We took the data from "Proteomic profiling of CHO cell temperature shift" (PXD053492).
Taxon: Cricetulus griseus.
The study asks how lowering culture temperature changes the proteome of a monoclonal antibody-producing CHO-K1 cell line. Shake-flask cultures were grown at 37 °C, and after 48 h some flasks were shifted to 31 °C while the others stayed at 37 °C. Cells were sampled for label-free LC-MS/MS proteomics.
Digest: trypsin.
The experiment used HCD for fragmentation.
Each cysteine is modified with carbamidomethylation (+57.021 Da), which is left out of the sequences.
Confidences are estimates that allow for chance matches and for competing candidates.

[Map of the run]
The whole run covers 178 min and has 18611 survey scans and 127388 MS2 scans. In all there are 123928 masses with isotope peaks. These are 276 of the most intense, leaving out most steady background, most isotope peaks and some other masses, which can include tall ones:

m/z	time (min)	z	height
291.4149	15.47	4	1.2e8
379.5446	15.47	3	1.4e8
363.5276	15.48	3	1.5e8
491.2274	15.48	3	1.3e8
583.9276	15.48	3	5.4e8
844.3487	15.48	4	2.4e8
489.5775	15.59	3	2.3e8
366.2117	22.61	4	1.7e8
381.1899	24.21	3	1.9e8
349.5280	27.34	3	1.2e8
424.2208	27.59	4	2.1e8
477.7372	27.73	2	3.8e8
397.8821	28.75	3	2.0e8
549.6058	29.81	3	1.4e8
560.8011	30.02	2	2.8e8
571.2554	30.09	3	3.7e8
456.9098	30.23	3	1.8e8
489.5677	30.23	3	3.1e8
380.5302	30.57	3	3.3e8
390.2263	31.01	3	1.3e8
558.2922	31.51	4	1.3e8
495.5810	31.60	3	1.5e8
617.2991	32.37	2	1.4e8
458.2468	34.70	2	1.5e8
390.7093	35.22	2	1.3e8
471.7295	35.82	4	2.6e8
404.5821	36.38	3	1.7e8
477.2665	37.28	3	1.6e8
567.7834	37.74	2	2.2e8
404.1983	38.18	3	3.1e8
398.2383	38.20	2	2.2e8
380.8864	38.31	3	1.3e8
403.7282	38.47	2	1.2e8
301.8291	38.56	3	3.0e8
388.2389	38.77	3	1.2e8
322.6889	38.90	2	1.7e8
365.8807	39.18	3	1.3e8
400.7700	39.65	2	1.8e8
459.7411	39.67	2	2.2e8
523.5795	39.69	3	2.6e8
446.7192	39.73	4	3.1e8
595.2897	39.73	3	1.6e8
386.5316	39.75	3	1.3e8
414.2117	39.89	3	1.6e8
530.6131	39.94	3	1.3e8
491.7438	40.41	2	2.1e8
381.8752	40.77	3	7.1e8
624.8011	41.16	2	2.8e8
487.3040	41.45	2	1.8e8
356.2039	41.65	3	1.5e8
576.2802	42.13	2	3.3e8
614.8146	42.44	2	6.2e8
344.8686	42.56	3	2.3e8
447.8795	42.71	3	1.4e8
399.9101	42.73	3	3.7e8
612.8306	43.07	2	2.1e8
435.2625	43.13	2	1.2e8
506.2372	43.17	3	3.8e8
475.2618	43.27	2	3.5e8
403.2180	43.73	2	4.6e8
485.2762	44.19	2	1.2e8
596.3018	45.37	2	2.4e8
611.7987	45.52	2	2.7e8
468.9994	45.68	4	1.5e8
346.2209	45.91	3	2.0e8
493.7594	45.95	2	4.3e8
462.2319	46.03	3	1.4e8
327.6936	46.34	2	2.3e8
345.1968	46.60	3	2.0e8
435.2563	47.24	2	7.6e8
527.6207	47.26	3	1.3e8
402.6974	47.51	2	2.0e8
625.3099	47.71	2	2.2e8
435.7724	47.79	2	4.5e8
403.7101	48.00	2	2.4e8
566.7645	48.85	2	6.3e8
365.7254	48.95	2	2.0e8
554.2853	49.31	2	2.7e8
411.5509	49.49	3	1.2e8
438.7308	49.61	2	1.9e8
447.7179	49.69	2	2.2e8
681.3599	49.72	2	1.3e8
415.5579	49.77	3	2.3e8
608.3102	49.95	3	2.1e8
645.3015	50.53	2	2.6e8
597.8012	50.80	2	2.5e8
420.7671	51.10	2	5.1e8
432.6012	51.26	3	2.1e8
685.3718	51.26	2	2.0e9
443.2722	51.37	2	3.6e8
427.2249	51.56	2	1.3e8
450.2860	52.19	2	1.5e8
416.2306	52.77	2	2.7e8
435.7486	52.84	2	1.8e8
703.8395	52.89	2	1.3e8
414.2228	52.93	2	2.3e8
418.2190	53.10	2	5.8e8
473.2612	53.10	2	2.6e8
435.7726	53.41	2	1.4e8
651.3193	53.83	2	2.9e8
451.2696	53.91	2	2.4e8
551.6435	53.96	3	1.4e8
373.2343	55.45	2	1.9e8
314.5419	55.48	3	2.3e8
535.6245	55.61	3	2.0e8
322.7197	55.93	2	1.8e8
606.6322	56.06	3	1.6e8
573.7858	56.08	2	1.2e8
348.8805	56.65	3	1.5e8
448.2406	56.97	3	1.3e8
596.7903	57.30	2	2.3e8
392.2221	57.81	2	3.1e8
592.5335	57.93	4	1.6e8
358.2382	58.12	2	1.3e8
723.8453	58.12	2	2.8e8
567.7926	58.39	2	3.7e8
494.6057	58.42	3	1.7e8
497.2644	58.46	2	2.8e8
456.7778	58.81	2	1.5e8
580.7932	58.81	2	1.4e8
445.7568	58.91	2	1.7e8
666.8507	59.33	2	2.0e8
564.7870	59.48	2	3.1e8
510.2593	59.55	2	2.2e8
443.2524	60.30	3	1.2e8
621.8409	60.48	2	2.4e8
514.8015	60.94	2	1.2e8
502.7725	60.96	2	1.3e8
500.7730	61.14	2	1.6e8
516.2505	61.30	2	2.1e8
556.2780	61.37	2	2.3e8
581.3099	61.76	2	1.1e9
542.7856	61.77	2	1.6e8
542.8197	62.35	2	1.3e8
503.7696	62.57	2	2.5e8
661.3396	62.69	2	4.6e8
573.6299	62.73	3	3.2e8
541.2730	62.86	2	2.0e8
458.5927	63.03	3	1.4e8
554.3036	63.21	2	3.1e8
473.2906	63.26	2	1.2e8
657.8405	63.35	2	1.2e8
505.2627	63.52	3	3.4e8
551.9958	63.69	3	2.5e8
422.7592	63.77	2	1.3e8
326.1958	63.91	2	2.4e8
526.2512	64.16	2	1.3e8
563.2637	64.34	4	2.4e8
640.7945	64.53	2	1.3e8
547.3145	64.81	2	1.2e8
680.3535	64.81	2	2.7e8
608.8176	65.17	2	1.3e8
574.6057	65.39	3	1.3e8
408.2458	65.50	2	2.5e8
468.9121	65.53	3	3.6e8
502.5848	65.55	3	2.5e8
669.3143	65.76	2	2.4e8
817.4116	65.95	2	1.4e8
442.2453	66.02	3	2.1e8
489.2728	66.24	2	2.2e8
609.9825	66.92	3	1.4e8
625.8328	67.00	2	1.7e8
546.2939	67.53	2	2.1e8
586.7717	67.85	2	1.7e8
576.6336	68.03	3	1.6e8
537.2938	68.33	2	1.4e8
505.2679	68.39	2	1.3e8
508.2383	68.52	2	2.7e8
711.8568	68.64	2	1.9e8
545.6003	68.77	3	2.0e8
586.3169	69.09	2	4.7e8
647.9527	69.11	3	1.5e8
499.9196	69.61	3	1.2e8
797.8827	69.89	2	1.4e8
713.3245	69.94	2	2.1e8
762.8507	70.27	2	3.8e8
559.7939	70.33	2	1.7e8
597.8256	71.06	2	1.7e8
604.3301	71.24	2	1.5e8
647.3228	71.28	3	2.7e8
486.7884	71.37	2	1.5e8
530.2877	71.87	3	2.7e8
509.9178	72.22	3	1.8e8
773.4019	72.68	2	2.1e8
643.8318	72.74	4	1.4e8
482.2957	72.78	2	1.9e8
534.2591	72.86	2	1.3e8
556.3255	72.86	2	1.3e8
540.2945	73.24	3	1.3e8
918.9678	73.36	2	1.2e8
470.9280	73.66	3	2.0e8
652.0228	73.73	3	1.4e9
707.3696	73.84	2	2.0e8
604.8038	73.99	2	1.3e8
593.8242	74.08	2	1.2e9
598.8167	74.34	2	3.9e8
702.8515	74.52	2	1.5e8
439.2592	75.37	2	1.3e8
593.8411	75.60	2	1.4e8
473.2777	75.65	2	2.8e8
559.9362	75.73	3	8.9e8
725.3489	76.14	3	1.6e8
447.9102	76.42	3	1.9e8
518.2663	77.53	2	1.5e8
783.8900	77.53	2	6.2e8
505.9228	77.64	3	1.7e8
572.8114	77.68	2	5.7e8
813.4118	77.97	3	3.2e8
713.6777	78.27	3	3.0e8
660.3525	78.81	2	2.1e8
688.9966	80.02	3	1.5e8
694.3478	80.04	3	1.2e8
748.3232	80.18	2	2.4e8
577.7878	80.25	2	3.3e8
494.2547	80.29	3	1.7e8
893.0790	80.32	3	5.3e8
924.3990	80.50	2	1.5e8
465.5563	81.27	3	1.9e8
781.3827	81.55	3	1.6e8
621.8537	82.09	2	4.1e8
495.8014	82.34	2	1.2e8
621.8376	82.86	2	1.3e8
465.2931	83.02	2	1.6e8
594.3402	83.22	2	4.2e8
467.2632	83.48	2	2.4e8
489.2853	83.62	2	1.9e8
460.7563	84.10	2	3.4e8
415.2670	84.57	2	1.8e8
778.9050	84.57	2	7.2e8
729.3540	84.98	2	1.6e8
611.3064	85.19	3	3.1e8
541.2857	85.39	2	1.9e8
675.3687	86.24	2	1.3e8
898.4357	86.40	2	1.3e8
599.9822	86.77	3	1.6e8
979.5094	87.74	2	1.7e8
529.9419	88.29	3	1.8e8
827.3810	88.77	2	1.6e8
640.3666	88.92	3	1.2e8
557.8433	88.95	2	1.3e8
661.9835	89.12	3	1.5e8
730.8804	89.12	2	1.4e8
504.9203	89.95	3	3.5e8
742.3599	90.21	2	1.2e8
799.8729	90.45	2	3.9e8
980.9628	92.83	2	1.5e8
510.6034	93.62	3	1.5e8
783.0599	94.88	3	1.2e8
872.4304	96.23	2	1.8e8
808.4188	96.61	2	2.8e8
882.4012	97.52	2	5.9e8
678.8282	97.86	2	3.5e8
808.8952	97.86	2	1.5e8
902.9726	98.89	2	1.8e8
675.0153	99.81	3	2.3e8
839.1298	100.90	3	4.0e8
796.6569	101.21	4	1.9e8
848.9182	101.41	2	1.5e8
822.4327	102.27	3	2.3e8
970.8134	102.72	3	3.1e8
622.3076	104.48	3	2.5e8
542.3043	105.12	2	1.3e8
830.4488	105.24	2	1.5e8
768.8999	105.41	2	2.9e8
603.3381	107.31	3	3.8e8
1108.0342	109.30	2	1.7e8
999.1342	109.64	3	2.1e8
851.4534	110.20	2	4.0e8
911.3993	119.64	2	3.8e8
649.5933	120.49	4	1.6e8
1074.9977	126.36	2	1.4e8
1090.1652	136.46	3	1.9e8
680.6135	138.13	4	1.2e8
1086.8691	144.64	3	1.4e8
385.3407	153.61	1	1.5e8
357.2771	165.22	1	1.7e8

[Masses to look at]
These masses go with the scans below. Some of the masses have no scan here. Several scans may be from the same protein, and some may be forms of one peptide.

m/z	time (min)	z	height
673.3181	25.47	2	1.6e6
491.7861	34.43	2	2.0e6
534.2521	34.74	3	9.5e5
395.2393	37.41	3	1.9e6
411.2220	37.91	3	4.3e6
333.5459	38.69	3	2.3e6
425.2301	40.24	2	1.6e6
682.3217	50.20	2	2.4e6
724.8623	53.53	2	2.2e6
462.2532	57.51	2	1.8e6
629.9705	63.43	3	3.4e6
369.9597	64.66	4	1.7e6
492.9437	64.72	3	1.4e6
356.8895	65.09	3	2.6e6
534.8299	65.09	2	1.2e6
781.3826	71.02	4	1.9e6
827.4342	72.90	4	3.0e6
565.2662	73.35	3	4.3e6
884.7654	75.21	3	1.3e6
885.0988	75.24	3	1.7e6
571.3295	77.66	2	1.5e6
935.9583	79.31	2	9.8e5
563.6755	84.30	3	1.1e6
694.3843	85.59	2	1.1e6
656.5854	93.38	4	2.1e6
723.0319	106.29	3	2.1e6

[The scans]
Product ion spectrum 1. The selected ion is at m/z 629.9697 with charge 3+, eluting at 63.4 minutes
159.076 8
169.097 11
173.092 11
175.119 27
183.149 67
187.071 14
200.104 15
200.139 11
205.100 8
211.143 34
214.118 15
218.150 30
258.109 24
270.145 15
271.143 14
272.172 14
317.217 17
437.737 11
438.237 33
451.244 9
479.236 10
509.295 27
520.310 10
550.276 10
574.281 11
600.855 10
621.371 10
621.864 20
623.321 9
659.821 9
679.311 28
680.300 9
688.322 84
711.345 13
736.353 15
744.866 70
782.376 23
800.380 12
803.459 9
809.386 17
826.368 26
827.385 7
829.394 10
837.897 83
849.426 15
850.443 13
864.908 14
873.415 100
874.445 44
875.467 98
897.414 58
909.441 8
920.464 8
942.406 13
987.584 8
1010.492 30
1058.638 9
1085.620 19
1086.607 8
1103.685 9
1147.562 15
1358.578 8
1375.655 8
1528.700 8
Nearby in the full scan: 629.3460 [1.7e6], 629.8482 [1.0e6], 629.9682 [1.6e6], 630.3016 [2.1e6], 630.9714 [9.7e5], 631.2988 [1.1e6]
Peak identities: 159.08 (internal-GE-28); 187.07 (internal-GE); 200.10 (internal-AAG); 200.14 (y2-18); 214.12 (b3); 218.15 (y2); 258.11 (internal-AGE); 271.14 (b4); 317.22 (y3); 574.28 (y10^2); 659.82 (y12^2); 679.31 (y6); 688.32 (y13^2); 736.35 (y14-17^2); 744.87 (y14^2); 800.38 (y15-18^2); 809.39 (y15^2); 826.37 (y7); 829.39 (y16-17^2); 837.90 (y16^2); 864.91 (y17-17^2); 873.42 (y17^2); 897.41 (y8); 1010.49 (y9); 1147.56 (y10); 1375.66 (y13)
Shortlist:
1. AAAGELGGNHLAFSCDVAK, 0.99
Source protein: 3-oxoacyl-[acyl-carrier-protein] reductase (Cbr4, G3H3B9)

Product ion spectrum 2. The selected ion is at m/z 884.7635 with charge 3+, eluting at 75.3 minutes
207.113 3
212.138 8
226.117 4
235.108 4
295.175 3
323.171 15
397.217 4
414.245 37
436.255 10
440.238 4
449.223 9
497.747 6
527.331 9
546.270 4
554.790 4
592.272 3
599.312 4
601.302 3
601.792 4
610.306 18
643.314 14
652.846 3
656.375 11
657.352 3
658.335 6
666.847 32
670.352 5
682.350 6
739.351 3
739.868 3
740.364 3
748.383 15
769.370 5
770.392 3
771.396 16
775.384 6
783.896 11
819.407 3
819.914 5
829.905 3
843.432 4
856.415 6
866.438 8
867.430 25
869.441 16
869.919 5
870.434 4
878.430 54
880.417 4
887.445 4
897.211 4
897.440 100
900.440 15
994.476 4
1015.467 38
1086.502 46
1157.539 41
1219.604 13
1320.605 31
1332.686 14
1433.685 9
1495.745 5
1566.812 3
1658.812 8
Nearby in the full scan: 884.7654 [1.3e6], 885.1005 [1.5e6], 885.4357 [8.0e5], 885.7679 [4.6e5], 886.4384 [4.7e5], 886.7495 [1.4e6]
Peak identities: 207.11 (internal-YA-28); 226.12 (internal-QP); 235.11 (internal-YA); 323.17 (internal-QPP); 397.22 (y4-17); 414.25 (y4); 436.26 (internal-PPQL); 449.22 (b8^2); 497.75 (b9^2); 527.33 (y5); 546.27 (b10^2); 601.30 (b11-18^2); 601.79 (b11-17^2); 610.31 (b11^2); 656.38 (y6); 658.34 (b12-17^2); 666.85 (b12^2); 670.35 (internal-PPQLYA); 682.35 (b6); 739.87 (b13-17^2); 740.36 (b13-17^2 isotope); 748.38 (b13^2); 771.40 (y7); 775.38 (b14-17^2); 783.90 (b14^2); 819.41 (b15^2); 819.91 (b15^2 isotope); 829.91 (y15^2); 869.44 (a8); 869.92 (y16-17^2); 878.43 (y16^2); 880.42 (b8-17); 897.44 (b8); 900.44 (y8); 1015.47 (y9); 1086.50 (y10); 1157.54 (y11); 1219.60 (b11); 1320.61 (y12); 1332.69 (b12); 1433.69 (y13); 1495.75 (b13); 1658.81 (y15)
Shortlist:
1. IRGPEESQPPQLYAADEDELPAAR, 0.99
Source protein: Exosome complex component MTR3 (Exosc6, A0A8C2LEA3)

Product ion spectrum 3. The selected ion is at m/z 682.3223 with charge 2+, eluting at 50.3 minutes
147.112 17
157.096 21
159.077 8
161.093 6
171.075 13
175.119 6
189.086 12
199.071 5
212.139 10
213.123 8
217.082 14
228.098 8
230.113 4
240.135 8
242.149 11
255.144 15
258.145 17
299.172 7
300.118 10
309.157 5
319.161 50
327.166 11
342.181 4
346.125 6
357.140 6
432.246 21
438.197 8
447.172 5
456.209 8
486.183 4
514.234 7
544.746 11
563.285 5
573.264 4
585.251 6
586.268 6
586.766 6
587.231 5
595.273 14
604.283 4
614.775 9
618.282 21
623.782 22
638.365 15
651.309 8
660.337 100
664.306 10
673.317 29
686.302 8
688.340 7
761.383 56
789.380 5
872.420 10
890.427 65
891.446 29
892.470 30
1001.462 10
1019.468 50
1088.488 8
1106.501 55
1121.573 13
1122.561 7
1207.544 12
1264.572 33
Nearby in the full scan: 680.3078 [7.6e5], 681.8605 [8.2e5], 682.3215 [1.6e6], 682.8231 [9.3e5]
Peak identities: 147.11 (y1); 157.10 (b2); 159.08 (internal-GT); 161.09 (internal-TS-28); 171.08 (internal-TS-18); 189.09 (internal-TS); 199.07 (internal-SE-18); 217.08 (internal-SE); 240.14 (b3-18); 258.15 (b3); 319.16 (y3); 327.17 (b4-18); 342.18 (internal-PMI); 346.13 (internal-SEE); 432.25 (y4); 447.17 (internal-TSEE); 456.21 (b5-18); 514.23 (internal-PMIGD); 544.75 (y10-18^2); 563.29 (y5); 585.25 (b6-18); 595.27 (y11-18^2); 604.28 (y11^2); 623.78 (y12-18^2); 660.34 (y6); 673.32 (parent-18^2); 686.30 (b7-18); 761.38 (y7); 872.42 (y8-18); 890.43 (y8); 1001.46 (y9-18); 1019.47 (y9); 1088.49 (y10-18); 1106.50 (y10); 1207.54 (y11); 1264.57 (y12)
Shortlist:
1. VGTSEETPMIGDK, 0.99
Source protein: peptidylprolyl isomerase (H671_1g3255, A0A061II56)

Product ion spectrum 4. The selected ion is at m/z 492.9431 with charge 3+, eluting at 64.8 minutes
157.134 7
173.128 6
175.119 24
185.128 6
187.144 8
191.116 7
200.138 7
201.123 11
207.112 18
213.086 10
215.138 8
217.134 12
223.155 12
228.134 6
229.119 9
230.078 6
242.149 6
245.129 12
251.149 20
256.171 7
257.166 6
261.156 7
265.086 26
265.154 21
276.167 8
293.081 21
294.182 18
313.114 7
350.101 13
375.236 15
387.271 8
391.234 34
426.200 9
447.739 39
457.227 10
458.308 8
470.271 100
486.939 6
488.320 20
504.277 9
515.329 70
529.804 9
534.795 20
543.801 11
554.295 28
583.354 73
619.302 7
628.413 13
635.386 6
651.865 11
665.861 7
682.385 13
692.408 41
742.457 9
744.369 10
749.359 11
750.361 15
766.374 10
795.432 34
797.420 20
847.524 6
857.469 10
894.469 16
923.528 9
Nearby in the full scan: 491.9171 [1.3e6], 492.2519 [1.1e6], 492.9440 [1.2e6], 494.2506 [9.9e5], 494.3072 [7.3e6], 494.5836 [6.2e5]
Peak identities: 201.12 (internal-DL-28); 213.09 (internal-PD); 217.13 (internal-PF-28); 229.12 (internal-DL); 245.13 (internal-PF); 294.18 (y2); 391.23 (y3); 447.74 (y7^2); 470.27 (b4); 486.94 (parent-18^3); 504.28 (y8^2); 534.80 (b9-18^2); 543.80 (b9^2); 554.30 (y4); 583.35 (b5); 665.86 (b11^2); 682.39 (y5); 795.43 (b7); 797.42 (y6); 894.47 (y7); 923.53 (b8)
Shortlist:
1. VRVDLPDKYPFK, 0.99
Source protein: Ubiquitin-conjugating enzyme E2 H (Ube2h, A0A8C2MWL1)

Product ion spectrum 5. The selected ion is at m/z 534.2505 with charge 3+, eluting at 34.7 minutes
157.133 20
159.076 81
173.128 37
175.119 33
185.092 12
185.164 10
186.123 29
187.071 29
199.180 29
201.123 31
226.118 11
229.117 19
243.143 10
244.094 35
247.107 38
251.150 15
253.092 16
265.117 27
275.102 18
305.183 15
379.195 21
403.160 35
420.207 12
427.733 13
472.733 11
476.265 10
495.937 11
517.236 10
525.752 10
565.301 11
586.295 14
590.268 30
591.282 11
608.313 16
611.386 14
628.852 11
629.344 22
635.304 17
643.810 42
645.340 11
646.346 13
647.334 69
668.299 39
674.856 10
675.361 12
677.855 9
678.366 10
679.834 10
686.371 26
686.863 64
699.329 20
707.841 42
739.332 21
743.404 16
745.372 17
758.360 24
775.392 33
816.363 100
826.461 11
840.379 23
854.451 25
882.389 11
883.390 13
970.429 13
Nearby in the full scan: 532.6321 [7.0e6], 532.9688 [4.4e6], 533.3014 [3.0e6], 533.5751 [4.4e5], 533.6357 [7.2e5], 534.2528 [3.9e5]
Peak identities: 159.08 (a2); 175.12 (y1); 187.07 (b2); 244.09 (b3); 472.73 (y8^2); 586.30 (y10^2); 590.27 (y5); 635.30 (y11-17^2); 643.81 (y11^2); 699.33 (y13-17^2); 707.84 (y13^2); 816.36 (y7)
Shortlist:
1. DAGADLNKPEPTCGR, 0.99
Source protein: NF-kappa-B inhibitor beta isoform X2 (Nfkbib, A0A3L7H7N2)

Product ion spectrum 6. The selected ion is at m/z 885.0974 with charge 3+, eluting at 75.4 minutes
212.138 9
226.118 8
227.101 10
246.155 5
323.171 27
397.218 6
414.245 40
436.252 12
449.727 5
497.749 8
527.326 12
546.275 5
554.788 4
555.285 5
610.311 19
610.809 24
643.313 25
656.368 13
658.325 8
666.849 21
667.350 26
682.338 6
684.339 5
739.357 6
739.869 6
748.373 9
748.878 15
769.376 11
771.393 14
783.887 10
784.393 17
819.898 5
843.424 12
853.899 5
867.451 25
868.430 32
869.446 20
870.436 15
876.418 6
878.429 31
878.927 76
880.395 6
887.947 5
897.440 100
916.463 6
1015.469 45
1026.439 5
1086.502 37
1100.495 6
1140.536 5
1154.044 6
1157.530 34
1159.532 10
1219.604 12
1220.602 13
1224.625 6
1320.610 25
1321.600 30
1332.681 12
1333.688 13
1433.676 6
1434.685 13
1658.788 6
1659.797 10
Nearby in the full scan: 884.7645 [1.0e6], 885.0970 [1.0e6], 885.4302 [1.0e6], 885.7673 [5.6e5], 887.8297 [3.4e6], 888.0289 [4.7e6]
Peak identities: 226.12 (internal-QP); 227.10 (internal-PE); 246.16 (y2); 323.17 (internal-QPP); 397.22 (y4-17); 414.25 (y4); 436.25 (internal-PPQL); 497.75 (b9^2); 527.33 (y5); 546.28 (b10^2); 610.31 (b11^2); 610.81 (b11^2 isotope); 656.37 (y6); 658.33 (b12-17^2); 666.85 (b12^2); 667.35 (b12^2 isotope); 682.34 (b6); 739.36 (b13-18^2); 739.87 (b13-17^2); 748.37 (b13^2); 748.88 (b13^2 isotope); 769.38 (b7); 771.39 (y7); 783.89 (b14^2); 784.39 (b14^2 isotope); 868.43 (b16-17^2); 869.45 (a8); 878.43 (y16^2); 878.93 (y16^2 isotope); 880.40 (b8-17); 897.44 (b8); 1015.47 (y9); 1086.50 (y10); 1157.53 (y11); 1159.53 (b21-18^2); 1219.60 (b11); 1220.60 (b11 isotope); 1320.61 (y12); 1332.68 (b12); 1333.69 (b12 isotope); 1433.68 (y13); 1434.69 (y13 isotope); 1658.79 (y15); 1659.80 (y15 isotope)
Shortlist:
1. IRGPEESQPPQLYAADEDELPAAR isolated at M+1, 0.90
Source protein: Exosome complex component MTR3 (Exosc6, A0A8C2LEA3)

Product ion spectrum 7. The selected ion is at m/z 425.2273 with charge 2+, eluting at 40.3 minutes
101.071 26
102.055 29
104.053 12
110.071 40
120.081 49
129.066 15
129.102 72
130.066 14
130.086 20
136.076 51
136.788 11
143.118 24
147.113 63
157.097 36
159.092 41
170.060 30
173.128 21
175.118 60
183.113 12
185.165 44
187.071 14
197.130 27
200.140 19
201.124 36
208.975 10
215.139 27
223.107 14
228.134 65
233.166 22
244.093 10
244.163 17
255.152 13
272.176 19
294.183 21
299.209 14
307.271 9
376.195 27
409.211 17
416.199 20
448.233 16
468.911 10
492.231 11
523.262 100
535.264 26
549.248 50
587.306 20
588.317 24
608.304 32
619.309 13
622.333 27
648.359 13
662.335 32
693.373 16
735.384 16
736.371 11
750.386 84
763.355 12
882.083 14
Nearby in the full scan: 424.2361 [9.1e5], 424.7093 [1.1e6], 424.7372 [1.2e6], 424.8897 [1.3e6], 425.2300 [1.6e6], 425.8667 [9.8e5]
Peak identities: 120.08 (imm. F); 129.10 (a2); 157.10 (b2); 175.12 (y1); 200.14 (a3); 228.13 (b3); 376.20 (y4); 523.26 (y5); 588.32 (b7); 622.33 (y6); 693.37 (y7); 750.39 (y8)
Shortlist:
1. VGAVFGGSR, 0.90
Source protein: 3-oxoacyl-[acyl-carrier-protein] reductase (Cbr4, G3H3B9)

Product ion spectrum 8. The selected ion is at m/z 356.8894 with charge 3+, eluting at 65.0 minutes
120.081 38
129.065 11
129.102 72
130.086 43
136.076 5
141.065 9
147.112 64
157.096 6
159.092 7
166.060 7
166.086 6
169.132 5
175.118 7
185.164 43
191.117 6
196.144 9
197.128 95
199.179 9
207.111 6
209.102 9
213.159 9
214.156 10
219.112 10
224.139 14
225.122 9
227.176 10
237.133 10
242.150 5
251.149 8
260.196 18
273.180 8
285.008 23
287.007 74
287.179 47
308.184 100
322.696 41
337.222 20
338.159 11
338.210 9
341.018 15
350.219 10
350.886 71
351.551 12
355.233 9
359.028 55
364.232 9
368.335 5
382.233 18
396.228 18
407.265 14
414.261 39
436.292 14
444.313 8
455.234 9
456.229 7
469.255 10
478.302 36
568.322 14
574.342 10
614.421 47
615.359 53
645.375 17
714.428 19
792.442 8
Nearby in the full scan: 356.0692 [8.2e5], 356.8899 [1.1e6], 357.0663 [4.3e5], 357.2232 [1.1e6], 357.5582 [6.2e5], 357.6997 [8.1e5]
Peak identities: 120.08 (imm. F); 129.10 (y1-18); 130.09 (y1-17); 147.11 (y1); 185.16 (internal-LV-28); 191.12 (internal-AF-28); 199.18 (internal-LL-28); 209.10 (internal-HA); 213.16 (internal-LV); 214.16 (a2); 219.11 (internal-AF); 224.14 (b2-18); 225.12 (b2-17); 227.18 (internal-LL); 237.13 (internal-VH); 242.15 (b2); 260.20 (y2); 287.18 (b5-18^2); 308.18 (y5^2); 322.70 (b6-18^2); 337.22 (b3-18); 338.21 (b3-17); 350.22 (internal-LVH); 350.89 (parent-18^3); 355.23 (b3); 396.23 (b7-18^2); 407.27 (y3); 414.26 (y7^2); 436.29 (b4-18); 469.26 (internal-HAFI); 478.30 (y4); 615.36 (y5); 645.38 (b6-17); 714.43 (y6); 792.44 (b7-17)
Shortlist:
1. QLLVHAFIK, 0.99
Source protein: Dual specificity mitogen-activated protein kinase kinase 1 (MAP2K1, Q63980)

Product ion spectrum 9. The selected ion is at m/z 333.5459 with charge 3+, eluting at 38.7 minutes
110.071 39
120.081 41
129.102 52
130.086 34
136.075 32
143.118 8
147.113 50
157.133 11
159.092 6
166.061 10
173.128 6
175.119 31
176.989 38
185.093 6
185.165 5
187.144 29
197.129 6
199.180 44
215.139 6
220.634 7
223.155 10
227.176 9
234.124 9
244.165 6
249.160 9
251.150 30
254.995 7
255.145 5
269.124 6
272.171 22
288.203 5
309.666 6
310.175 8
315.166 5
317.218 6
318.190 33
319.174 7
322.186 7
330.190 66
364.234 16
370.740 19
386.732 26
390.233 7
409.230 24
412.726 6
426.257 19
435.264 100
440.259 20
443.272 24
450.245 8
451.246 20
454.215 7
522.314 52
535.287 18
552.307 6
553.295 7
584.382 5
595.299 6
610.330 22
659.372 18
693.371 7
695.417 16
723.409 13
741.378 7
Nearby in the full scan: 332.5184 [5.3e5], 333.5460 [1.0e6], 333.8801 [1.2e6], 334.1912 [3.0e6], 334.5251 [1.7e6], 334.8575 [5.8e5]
Peak identities: 110.07 (imm. H); 175.12 (y1); 199.18 (a2); 227.18 (b2); 255.15 (y2-17); 272.17 (y2); 330.19 (y5^2); 364.23 (b6^2); 386.73 (y6^2); 409.23 (y3); 443.27 (y7^2); 522.31 (y4); 659.37 (y5)
Shortlist:
1. LLLHLHPR, 0.99
Source protein: Negative elongation factor complex member B (A0A8C2M7C9)

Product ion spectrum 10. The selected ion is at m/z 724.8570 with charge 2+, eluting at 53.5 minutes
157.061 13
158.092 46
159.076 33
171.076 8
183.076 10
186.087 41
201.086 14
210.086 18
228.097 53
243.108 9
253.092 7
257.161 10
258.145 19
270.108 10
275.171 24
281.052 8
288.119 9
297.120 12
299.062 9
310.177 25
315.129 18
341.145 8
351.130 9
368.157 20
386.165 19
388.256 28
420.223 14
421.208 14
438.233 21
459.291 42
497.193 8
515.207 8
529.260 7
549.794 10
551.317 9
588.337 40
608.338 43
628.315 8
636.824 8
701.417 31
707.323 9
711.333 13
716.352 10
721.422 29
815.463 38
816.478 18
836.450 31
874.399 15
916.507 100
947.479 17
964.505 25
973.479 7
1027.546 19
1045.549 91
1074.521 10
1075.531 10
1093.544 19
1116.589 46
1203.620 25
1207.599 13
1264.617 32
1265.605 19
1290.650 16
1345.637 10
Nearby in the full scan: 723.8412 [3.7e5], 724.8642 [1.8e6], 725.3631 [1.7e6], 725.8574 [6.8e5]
Peak identities: 159.08 (b2); 183.08 (internal-AE-18); 201.09 (internal-AE); 228.10 (b3-18); 257.16 (y2-18); 258.15 (y2-17); 270.11 (internal-SAE-18); 275.17 (y2); 288.12 (internal-SAE); 315.13 (b4-18); 386.17 (b5-18); 388.26 (y3); 459.29 (y4); 515.21 (b6-18); 549.79 (y10-18^2); 588.34 (y5); 636.82 (y12-18^2); 701.42 (y6); 716.35 (parent-17^2); 815.46 (y7); 916.51 (y8); 1027.55 (y9-18); 1045.55 (y9); 1116.59 (y10); 1203.62 (y11); 1290.65 (y12)
Shortlist:
1. GTSSAETNLEALQK, 0.90
Source protein: Dual specificity mitogen-activated protein kinase kinase 1 (MAP2K1, Q63980)

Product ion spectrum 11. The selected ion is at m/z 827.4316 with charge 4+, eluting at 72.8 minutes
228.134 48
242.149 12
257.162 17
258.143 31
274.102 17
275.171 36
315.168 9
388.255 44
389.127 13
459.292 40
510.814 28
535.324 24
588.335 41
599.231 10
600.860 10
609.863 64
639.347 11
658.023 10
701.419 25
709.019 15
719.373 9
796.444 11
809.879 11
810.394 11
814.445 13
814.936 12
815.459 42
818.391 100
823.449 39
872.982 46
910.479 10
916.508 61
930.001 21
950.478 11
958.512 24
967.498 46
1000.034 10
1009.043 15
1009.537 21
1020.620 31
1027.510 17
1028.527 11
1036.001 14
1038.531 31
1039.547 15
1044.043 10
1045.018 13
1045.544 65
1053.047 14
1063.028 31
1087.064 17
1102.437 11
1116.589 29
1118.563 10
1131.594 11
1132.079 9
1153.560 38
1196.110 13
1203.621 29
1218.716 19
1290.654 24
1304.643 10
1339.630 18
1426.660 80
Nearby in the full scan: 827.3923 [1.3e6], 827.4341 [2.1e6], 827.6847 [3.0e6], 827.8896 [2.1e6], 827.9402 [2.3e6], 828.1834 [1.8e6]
Compared with scan 10, this peptide measures about 1858.00 Da heavier. Shared peaks include that scan's y5, y6, y7, y8, y9, y10, y11 and y12.
Peak identities: 242.15 (internal-IQ); 257.16 (y2-18); 258.14 (y2-17); 275.17 (y2); 388.26 (y3); 459.29 (y4); 510.81 (b9^2); 535.32 (b5-17); 588.34 (y5); 600.86 (b11-18^2); 609.86 (b11^2); 639.35 (b19^3); 701.42 (y6); 814.45 (b16-18^2); 814.94 (b16-17^2); 815.46 (y7); 823.45 (b16^2); 872.98 (b17^2); 916.51 (y8); 930.00 (b18^2); 958.51 (b19^2); 1000.03 (b20-18^2); 1009.04 (b20^2); 1009.54 (b20^2 isotope); 1020.62 (b9); 1028.53 (y9-17); 1036.00 (y21-18^2); 1044.04 (b21-17^2); 1045.54 (y9); 1087.06 (b22-18^2); 1116.59 (y10); 1131.59 (b23^2); 1196.11 (b24^2); 1203.62 (y11); 1218.72 (b11); 1290.65 (y12)
Shortlist:
1. KKPTPIQLNPTPDGSAVNGTSSAETNLEALQK, 0.99
Source protein: Dual specificity mitogen-activated protein kinase kinase 1 (MAP2K1, Q63980)
Likely co-fragmented peptide: QVSGEDAGNNFFLQK, 2+, precursor 827.39. Ions: 228.13 (b2); 315.17 (b3); 910.48 (y7); 967.50 (y8); 1038.53 (y9); 1153.56 (y10); 1339.63 (y12); 1426.66 (y13)

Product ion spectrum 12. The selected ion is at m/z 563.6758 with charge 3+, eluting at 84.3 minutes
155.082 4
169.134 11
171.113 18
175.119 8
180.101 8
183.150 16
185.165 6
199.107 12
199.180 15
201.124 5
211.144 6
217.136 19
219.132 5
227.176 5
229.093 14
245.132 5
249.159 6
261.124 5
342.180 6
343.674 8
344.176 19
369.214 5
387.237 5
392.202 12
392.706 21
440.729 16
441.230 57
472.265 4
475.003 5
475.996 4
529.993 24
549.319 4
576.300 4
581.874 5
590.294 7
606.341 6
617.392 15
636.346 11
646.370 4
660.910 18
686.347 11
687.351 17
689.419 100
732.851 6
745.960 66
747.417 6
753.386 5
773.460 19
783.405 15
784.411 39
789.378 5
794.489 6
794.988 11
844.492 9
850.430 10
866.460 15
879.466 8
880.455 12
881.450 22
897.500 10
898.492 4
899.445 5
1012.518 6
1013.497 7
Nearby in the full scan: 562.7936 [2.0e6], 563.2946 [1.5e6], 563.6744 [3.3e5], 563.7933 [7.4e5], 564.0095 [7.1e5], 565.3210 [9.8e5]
Peak identities: 171.11 (a2); 175.12 (y1); 199.11 (b2); 369.21 (b4); 529.99 (y15^3); 581.87 (y10^2); 617.39 (y11^2); 660.91 (y12^2); 689.42 (y13^2); 745.96 (y14^2); 794.49 (y15^2); 794.99 (y15^2 isotope)
Shortlist:
1. TPLGSALLRPNPILAR, 0.90
Source protein: NF-kappa-B inhibitor beta isoform X2 (Nfkbib, A0A3L7H7N2)

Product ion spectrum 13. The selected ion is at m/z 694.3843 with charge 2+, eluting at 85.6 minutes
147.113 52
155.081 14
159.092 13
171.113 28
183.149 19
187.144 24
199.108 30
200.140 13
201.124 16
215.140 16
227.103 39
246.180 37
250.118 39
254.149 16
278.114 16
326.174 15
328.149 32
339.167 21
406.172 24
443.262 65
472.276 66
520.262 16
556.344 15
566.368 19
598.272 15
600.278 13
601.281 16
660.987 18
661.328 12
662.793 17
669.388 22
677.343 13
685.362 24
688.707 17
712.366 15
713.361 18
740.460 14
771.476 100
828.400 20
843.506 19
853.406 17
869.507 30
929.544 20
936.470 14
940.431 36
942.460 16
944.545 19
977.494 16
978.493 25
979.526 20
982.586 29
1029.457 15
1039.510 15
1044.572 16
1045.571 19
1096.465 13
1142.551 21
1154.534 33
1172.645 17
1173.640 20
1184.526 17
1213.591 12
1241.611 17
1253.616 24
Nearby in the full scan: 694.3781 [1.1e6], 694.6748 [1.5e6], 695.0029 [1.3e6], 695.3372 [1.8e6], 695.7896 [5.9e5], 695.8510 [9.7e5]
Peak identities: 147.11 (y1); 250.12 (a2); 278.11 (b2); 406.17 (b3); 443.26 (y4); 556.34 (y5); 740.46 (y7); 869.51 (y8); 982.59 (y9)
Shortlist:
1. NYQLELALPAQK, 0.90
Source protein: Antiviral innate immune response receptor RIG-I (H671_2g6034, A0A061IKY7)

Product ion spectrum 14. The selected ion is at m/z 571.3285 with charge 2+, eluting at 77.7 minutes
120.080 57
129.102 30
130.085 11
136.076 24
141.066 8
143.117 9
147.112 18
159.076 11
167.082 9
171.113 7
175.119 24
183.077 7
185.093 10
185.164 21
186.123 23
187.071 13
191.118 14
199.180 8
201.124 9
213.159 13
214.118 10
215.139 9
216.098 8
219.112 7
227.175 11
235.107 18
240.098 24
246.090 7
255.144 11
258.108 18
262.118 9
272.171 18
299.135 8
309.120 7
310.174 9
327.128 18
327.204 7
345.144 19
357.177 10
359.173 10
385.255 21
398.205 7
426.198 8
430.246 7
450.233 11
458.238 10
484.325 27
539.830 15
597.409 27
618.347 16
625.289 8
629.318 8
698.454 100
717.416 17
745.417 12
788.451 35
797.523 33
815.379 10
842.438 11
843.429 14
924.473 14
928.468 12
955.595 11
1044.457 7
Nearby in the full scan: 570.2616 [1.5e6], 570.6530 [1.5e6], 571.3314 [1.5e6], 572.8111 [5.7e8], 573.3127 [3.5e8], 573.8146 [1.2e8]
Peak identities: 159.08 (a2); 175.12 (y1); 187.07 (b2); 216.10 (a3); 255.14 (y2-17); 272.17 (y2); 327.13 (b4-18); 345.14 (b4); 385.26 (y3); 426.20 (b5-18); 484.33 (y4); 597.41 (y5); 698.45 (y6); 797.52 (y7); 955.60 (y9)
Shortlist:
1. ADGTVTLVLPR, 0.99
Source protein: Metallo-beta-lactamase domain-containing protein 1 (Mblac1, A0A3L7HNA9)

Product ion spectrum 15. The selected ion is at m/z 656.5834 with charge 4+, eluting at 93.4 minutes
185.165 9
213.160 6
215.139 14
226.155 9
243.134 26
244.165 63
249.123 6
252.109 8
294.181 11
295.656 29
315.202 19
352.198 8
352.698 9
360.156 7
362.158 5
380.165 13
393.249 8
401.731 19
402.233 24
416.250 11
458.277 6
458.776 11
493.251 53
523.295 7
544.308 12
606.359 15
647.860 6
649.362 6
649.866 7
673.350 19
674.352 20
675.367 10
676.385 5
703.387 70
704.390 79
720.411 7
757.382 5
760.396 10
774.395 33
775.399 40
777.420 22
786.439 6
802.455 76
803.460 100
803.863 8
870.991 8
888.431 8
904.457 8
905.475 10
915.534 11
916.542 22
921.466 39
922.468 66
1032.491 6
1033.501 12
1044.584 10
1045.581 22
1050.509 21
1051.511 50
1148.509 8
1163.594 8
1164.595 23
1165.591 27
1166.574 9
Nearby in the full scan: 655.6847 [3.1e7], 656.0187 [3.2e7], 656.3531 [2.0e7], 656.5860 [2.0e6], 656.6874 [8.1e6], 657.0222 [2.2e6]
Peak identities: 294.18 (y2); 352.20 (y7-17^2); 393.25 (y3); 606.36 (y6); 703.39 (y7-17); 720.41 (y7); 757.38 (b7); 760.40 (y8-17); 777.42 (y8); 888.43 (b16^2); 905.48 (y10); 1148.51 (b10); 1165.59 (b23^2)
Shortlist:
1. VGELKDDDFEKISELGAGNGGVVFK, 0.90
Source protein: Dual specificity mitogen-activated protein kinase kinase 1 (MAP2K1, Q63980)

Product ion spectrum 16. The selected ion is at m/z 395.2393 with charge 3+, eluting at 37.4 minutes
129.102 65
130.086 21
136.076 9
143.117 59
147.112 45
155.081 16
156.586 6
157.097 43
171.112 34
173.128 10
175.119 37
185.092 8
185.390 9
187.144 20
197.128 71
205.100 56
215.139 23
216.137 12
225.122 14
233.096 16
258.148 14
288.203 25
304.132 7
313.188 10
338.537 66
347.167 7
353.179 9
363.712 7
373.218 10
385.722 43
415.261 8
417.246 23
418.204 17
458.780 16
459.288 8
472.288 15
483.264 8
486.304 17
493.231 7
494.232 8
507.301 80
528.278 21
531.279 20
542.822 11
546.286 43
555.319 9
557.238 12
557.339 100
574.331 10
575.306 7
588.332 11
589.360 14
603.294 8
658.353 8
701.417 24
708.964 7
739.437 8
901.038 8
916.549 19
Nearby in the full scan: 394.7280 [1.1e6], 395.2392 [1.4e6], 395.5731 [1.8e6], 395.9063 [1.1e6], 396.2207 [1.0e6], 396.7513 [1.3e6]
Peak identities: 129.10 (y1-18); 130.09 (y1-17); 143.12 (a2); 147.11 (y1); 171.11 (b2); 258.15 (y2-17); 313.19 (internal-PSK); 338.54 (y9^3); 415.26 (y7^2); 458.78 (y8^2); 459.29 (y4); 507.30 (y9^2); 542.82 (y10^2); 588.33 (y5); 701.42 (y6); 916.55 (y8)
Shortlist:
1. VAPSKLEALQK, 0.99
Source protein: Negative elongation factor complex member B (A0A8C2M7C9)

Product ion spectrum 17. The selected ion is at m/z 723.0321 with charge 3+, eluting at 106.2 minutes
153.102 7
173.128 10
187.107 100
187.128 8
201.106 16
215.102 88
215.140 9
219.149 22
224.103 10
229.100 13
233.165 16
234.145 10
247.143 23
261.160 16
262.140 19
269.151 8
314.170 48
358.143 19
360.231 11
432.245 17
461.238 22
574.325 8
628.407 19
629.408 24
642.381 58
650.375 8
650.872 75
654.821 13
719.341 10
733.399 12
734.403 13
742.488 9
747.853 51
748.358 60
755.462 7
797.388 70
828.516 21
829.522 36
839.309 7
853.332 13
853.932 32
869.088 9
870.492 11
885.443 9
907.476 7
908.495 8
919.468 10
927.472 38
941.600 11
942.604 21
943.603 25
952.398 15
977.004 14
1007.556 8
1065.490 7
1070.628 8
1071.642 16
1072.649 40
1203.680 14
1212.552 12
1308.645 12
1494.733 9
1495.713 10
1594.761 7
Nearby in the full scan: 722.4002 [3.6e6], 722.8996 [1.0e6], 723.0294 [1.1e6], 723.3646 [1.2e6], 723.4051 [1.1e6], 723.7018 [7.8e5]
Peak identities: 187.11 (a2); 215.10 (b2); 219.15 (internal-VF-28); 233.17 (internal-FI-28); 247.14 (internal-VF); 261.16 (internal-FI); 262.14 (y2); 314.17 (b3); 360.23 (internal-VFI); 432.25 (y4); 461.24 (b4); 574.33 (b5); 642.38 (y6); 654.82 (y12^2); 719.34 (y13^2); 747.85 (y14^2); 748.36 (y14^2 isotope); 755.46 (y7); 797.39 (y15^2); 853.93 (y16^2); 870.49 (y8); 927.47 (y17^2); 977.00 (y18^2); 1007.56 (y9); 1308.65 (y12); 1494.73 (y14)
Shortlist:
1. DVVFIVGEGEDHDIPIGIDK, 0.99
Source protein: peptidylprolyl isomerase (H671_1g3255, A0A061II56)

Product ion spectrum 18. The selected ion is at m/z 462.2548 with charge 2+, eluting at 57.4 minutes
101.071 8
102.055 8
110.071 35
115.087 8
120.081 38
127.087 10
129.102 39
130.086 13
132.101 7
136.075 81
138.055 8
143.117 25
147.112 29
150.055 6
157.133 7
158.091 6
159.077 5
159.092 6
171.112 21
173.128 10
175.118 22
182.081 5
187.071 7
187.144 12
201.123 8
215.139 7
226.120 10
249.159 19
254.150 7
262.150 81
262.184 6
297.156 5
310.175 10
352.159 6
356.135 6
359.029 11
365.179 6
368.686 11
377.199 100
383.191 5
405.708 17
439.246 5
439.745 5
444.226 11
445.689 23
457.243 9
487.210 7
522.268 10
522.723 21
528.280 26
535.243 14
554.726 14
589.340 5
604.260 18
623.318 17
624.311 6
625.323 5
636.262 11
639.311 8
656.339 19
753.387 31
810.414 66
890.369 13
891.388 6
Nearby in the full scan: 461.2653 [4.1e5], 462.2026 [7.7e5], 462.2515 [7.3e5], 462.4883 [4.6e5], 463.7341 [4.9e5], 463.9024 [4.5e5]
Peak identities: 101.07 (imm. Q); 120.08 (imm. F); 129.10 (y1-18); 130.09 (y1-17); 136.08 (imm. Y); 143.12 (a2); 147.11 (y1); 171.11 (b2); 226.12 (internal-PQ); 297.16 (internal-PQA); 310.18 (y2); 368.69 (y6-17^2); 377.20 (y6^2); 405.71 (y7^2); 444.23 (internal-PQAF); 457.24 (y3); 528.28 (y4); 639.31 (y5-17); 656.34 (y5); 753.39 (y6); 810.41 (y7)
Shortlist:
1. LGPQAFYK, 0.90
Source protein: Glucagon receptor (H671_7g18347, A0A061HWS1)

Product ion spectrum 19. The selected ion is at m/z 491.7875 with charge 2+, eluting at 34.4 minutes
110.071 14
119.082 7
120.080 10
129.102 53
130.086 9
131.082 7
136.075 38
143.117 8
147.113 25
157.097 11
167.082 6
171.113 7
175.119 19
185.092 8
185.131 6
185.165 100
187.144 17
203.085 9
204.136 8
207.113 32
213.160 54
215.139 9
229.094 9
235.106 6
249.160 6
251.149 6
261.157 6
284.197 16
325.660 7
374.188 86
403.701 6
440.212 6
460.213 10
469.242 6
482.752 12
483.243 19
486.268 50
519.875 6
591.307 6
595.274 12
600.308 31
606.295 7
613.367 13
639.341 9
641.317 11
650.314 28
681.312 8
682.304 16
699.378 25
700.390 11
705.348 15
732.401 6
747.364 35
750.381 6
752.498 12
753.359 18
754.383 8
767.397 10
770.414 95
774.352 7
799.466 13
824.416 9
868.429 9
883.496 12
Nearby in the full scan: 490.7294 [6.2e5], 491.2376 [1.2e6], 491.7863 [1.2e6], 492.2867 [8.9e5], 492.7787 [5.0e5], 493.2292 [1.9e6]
Peak identities: 129.10 (y1-18); 130.09 (y1-17); 147.11 (y1); 185.17 (a2); 213.16 (b2); 261.16 (y2); 284.20 (b3); 469.24 (y4-17); 486.27 (y4); 600.31 (y5); 699.38 (y6); 770.41 (y7); 883.50 (y8)
Shortlist:
1. VLAVNPQNK, 0.99
Source protein: peptidylprolyl isomerase (H671_1g3255, A0A061II56)

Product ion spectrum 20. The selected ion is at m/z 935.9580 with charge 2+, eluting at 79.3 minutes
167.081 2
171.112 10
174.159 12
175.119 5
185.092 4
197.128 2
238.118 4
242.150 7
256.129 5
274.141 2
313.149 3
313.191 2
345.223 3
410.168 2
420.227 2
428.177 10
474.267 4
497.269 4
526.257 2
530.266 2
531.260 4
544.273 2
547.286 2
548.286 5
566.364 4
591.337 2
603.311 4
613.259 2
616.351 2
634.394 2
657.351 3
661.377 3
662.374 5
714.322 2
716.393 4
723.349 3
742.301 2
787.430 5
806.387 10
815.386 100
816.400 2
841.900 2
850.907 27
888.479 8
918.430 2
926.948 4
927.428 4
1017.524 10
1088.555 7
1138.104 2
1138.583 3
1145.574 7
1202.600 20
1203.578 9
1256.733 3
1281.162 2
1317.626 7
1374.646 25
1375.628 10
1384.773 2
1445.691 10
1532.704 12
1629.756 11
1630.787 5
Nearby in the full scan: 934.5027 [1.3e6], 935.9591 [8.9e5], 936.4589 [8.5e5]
Peak identities: 167.08 (internal-PS-18); 171.11 (b2); 175.12 (y1); 185.09 (internal-PS); 238.12 (internal-APS-18); 242.15 (b3); 256.13 (internal-APS); 313.15 (internal-PSAG); 345.22 (y3); 428.18 (internal-PSAGD); 474.27 (y4); 497.27 (b6); 603.31 (y5); 716.39 (y6); 723.35 (y15^2); 787.43 (y7); 806.39 (y17-18^2); 815.39 (y17^2); 841.90 (y18-18^2); 850.91 (y18^2); 888.48 (y8); 926.95 (parent-18^2); 1017.52 (y9); 1088.56 (y10); 1145.57 (y11); 1202.60 (y12); 1317.63 (y13); 1374.65 (y14); 1445.69 (y15); 1532.70 (y16); 1629.76 (y17)
Shortlist:
1. VAAPSAGDGGAETALEEAVR, 0.99
Source protein: Metallo-beta-lactamase domain-containing protein 1 (Mblac1, A0A3L7HNA9)

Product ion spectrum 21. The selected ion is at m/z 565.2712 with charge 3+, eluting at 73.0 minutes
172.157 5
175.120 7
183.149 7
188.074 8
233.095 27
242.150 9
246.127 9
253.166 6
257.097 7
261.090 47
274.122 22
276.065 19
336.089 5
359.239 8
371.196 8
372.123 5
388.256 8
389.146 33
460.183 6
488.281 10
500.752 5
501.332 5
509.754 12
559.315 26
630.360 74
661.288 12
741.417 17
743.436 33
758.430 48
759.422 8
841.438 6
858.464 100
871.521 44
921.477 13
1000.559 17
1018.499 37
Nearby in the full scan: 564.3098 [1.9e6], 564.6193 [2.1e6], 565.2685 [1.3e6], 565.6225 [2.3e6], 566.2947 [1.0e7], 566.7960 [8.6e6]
Peak identities: 175.12 (y1); 389.15 (internal-MEQ); 460.18 (b8-17^2); 500.75 (y8-18^2); 501.33 (y4); 509.75 (y8^2); 630.36 (y5); 758.43 (y6); 1018.50 (y8)
Shortlist:
1. AEKM[Oxidation]EAMEQERIGR, 0.30
2. MAADVFMCSPRRPR, 0.10
The evidence is split between these peptides.
Source protein: Rabphilin-3A (Rph3a, A0A8C2M752), if the peptide is right

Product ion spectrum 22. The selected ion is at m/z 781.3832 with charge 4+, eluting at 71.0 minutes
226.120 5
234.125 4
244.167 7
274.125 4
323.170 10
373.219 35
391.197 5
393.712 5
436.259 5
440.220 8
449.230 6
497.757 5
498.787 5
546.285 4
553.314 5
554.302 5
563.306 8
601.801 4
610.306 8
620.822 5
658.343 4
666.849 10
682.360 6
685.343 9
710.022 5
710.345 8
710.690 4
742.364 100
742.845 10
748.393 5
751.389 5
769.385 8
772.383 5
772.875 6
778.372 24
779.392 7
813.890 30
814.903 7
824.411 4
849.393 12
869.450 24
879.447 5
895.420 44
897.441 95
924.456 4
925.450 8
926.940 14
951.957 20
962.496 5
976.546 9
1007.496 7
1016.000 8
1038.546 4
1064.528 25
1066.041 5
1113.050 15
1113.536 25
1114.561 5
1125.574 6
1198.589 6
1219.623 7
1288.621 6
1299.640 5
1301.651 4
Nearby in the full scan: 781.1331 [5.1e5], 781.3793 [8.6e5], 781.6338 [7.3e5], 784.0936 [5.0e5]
Peak identities: 226.12 (internal-QP); 323.17 (internal-QPP); 373.22 (y3); 393.71 (y7^2); 436.26 (internal-PPQL); 440.22 (b8-18^2); 449.23 (b8^2); 497.76 (b9^2); 498.79 (y9^2); 546.29 (b10^2); 553.31 (b5); 554.30 (y10-18^2); 563.31 (y10^2); 601.80 (b11-17^2); 610.31 (b11^2); 620.82 (y11^2); 658.34 (b12-17^2); 666.85 (b12^2); 682.36 (b6); 685.34 (y12^2); 710.02 (y19^3); 742.36 (y20^3); 742.85 (y13^2); 748.39 (b13^2); 769.39 (b7); 778.37 (y14^2); 813.89 (y15^2); 869.45 (a8); 879.45 (b8-18); 895.42 (y16^2); 897.44 (b8); 951.96 (y17^2); 1007.50 (y18-17^2); 1016.00 (y18^2); 1064.53 (y19^2); 1113.05 (y20^2); 1219.62 (b11)
Shortlist:
1. IRGPEESQPPQLYAADEDELPAARDPTR isolated at M+1, 0.99
Source protein: Exosome complex component MTR3 (Exosc6, A0A8C2LEA3)

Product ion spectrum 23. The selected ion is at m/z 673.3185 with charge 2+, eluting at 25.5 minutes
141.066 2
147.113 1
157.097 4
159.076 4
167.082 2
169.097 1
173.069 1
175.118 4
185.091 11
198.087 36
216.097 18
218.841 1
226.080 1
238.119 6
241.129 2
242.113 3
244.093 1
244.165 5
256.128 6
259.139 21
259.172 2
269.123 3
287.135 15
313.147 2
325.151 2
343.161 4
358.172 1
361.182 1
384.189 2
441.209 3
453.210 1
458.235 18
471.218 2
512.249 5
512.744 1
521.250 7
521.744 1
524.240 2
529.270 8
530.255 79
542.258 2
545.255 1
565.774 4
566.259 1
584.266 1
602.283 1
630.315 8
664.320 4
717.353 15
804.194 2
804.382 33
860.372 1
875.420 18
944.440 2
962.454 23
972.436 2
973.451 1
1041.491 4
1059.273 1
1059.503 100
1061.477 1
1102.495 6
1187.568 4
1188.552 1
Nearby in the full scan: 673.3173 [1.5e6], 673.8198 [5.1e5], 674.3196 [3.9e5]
Peak identities: 141.07 (b2-18); 157.10 (internal-PS-28); 159.08 (b2); 167.08 (internal-PS-18); 169.10 (internal-AP); 175.12 (y1); 185.09 (internal-PS); 198.09 (b3-18); 216.10 (b3); 238.12 (internal-APS-18); 256.13 (internal-APS); 259.14 (a4); 269.12 (b4-18); 287.14 (b4); 343.16 (internal-PSAS); 361.18 (y3); 384.19 (b5); 441.21 (y4-17); 453.21 (b6-18); 458.24 (y4); 471.22 (b6); 512.25 (y5-17); 521.25 (y11-18^2); 521.74 (y11-17^2); 524.24 (b7-18); 529.27 (y5); 530.26 (y11^2); 542.26 (b7); 565.77 (y12^2); 630.32 (y6); 664.32 (parent-18^2); 717.35 (y7); 804.38 (y8); 875.42 (y9); 944.44 (y10-18); 962.45 (y10); 1041.49 (y11-18); 1059.50 (y11); 1187.57 (y13)
Shortlist:
1. ASGAPSASSTAPGER, 0.99
Source protein: Negative elongation factor complex member B (A0A8C2M7C9)

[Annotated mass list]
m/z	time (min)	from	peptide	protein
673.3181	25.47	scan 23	ASGAPSASSTAPGER	Negative elongation factor complex member B (A0A8C2M7C9)
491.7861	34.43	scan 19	VLAVNPQNK	peptidylprolyl isomerase (A0A061II56)
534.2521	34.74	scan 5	DAGADLNKPEPTCGR	Nfkbib
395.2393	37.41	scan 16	VAPSKLEALQK	Negative elongation factor complex member B (A0A8C2M7C9)
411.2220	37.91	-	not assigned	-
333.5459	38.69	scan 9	LLLHLHPR	Negative elongation factor complex member B (A0A8C2M7C9)
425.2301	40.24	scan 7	VGAVFGGSR	Cbr4
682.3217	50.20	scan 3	VGTSEETPMIGDK	peptidylprolyl isomerase (A0A061II56)
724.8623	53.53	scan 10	GTSSAETNLEALQK	MAP2K1
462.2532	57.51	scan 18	LGPQAFYK	Glucagon receptor (A0A061HWS1)
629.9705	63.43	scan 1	AAAGELGGNHLAFSCDVAK	Cbr4
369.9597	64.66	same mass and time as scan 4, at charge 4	VRVDLPDKYPFK	Ube2h
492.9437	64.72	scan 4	VRVDLPDKYPFK	Ube2h
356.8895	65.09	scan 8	QLLVHAFIK	MAP2K1
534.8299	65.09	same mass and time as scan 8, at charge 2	QLLVHAFIK	MAP2K1
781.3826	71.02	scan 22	IRGPEESQPPQLYAADEDELPAARDPTR isolated at M+1	Exosc6
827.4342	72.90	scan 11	KKPTPIQLNPTPDGSAVNGTSSAETNLEALQK	MAP2K1
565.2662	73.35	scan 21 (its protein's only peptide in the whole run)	AEKM[Oxidation]EAMEQERIGR (only a guess)	Rph3a, if the peptide is right (rests on one peptide)
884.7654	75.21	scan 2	IRGPEESQPPQLYAADEDELPAAR	Exosc6
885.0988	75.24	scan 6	IRGPEESQPPQLYAADEDELPAAR isolated at M+1	Exosc6
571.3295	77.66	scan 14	ADGTVTLVLPR	Mblac1
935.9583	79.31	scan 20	VAAPSAGDGGAETALEEAVR	Mblac1
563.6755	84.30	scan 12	TPLGSALLRPNPILAR	Nfkbib
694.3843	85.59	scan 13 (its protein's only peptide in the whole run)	NYQLELALPAQK	Antiviral innate immune response receptor RIG-I (A0A061IKY7) (rests on one peptide)
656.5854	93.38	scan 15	VGELKDDDFEKISELGAGNGGVVFK	MAP2K1
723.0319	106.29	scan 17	DVVFIVGEGEDHDIPIGIDK	peptidylprolyl isomerase (A0A061II56)

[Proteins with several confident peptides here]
- Scans 1 and 7: 2 peptides of 3-oxoacyl-[acyl-carrier-protein] reductase (Cbr4, G3H3B9). These scans cover residues 4-12 and 41-59 of its 236 residues.
- Scans 2, 6 and 22: 2 peptides of Exosome complex component MTR3 (Exosc6, A0A8C2LEA3). These scans cover residues 8-35 of its 272 residues.
- Scans 3, 17 and 19: 3 peptides of peptidylprolyl isomerase (H671_1g3255, A0A061II56). These scans cover residues 40-52, 210-229 and 402-410 of its 1017 residues.
- Scans 5 and 12: 2 peptides of NF-kappa-B inhibitor beta isoform X2 (Nfkbib, A0A3L7H7N2). These scans cover residues 228-242 and 276-291 of its 359 residues.
- Scans 8, 10, 11 and 15: 4 peptides of Dual specificity mitogen-activated protein kinase kinase 1 (MAP2K1, Q63980). These scans cover residues 4-35, 60-84 and 354-362 of its 393 residues.
- Scans 9, 16 and 23: 3 peptides of Negative elongation factor complex member B (A0A8C2M7C9). These scans cover residues 22-36 and 558-576 of its 631 residues.
- Scans 14 and 20: 2 peptides of Metallo-beta-lactamase domain-containing protein 1 (Mblac1, A0A3L7HNA9). These scans cover residues 44-54 and 65-84 of its 263 residues.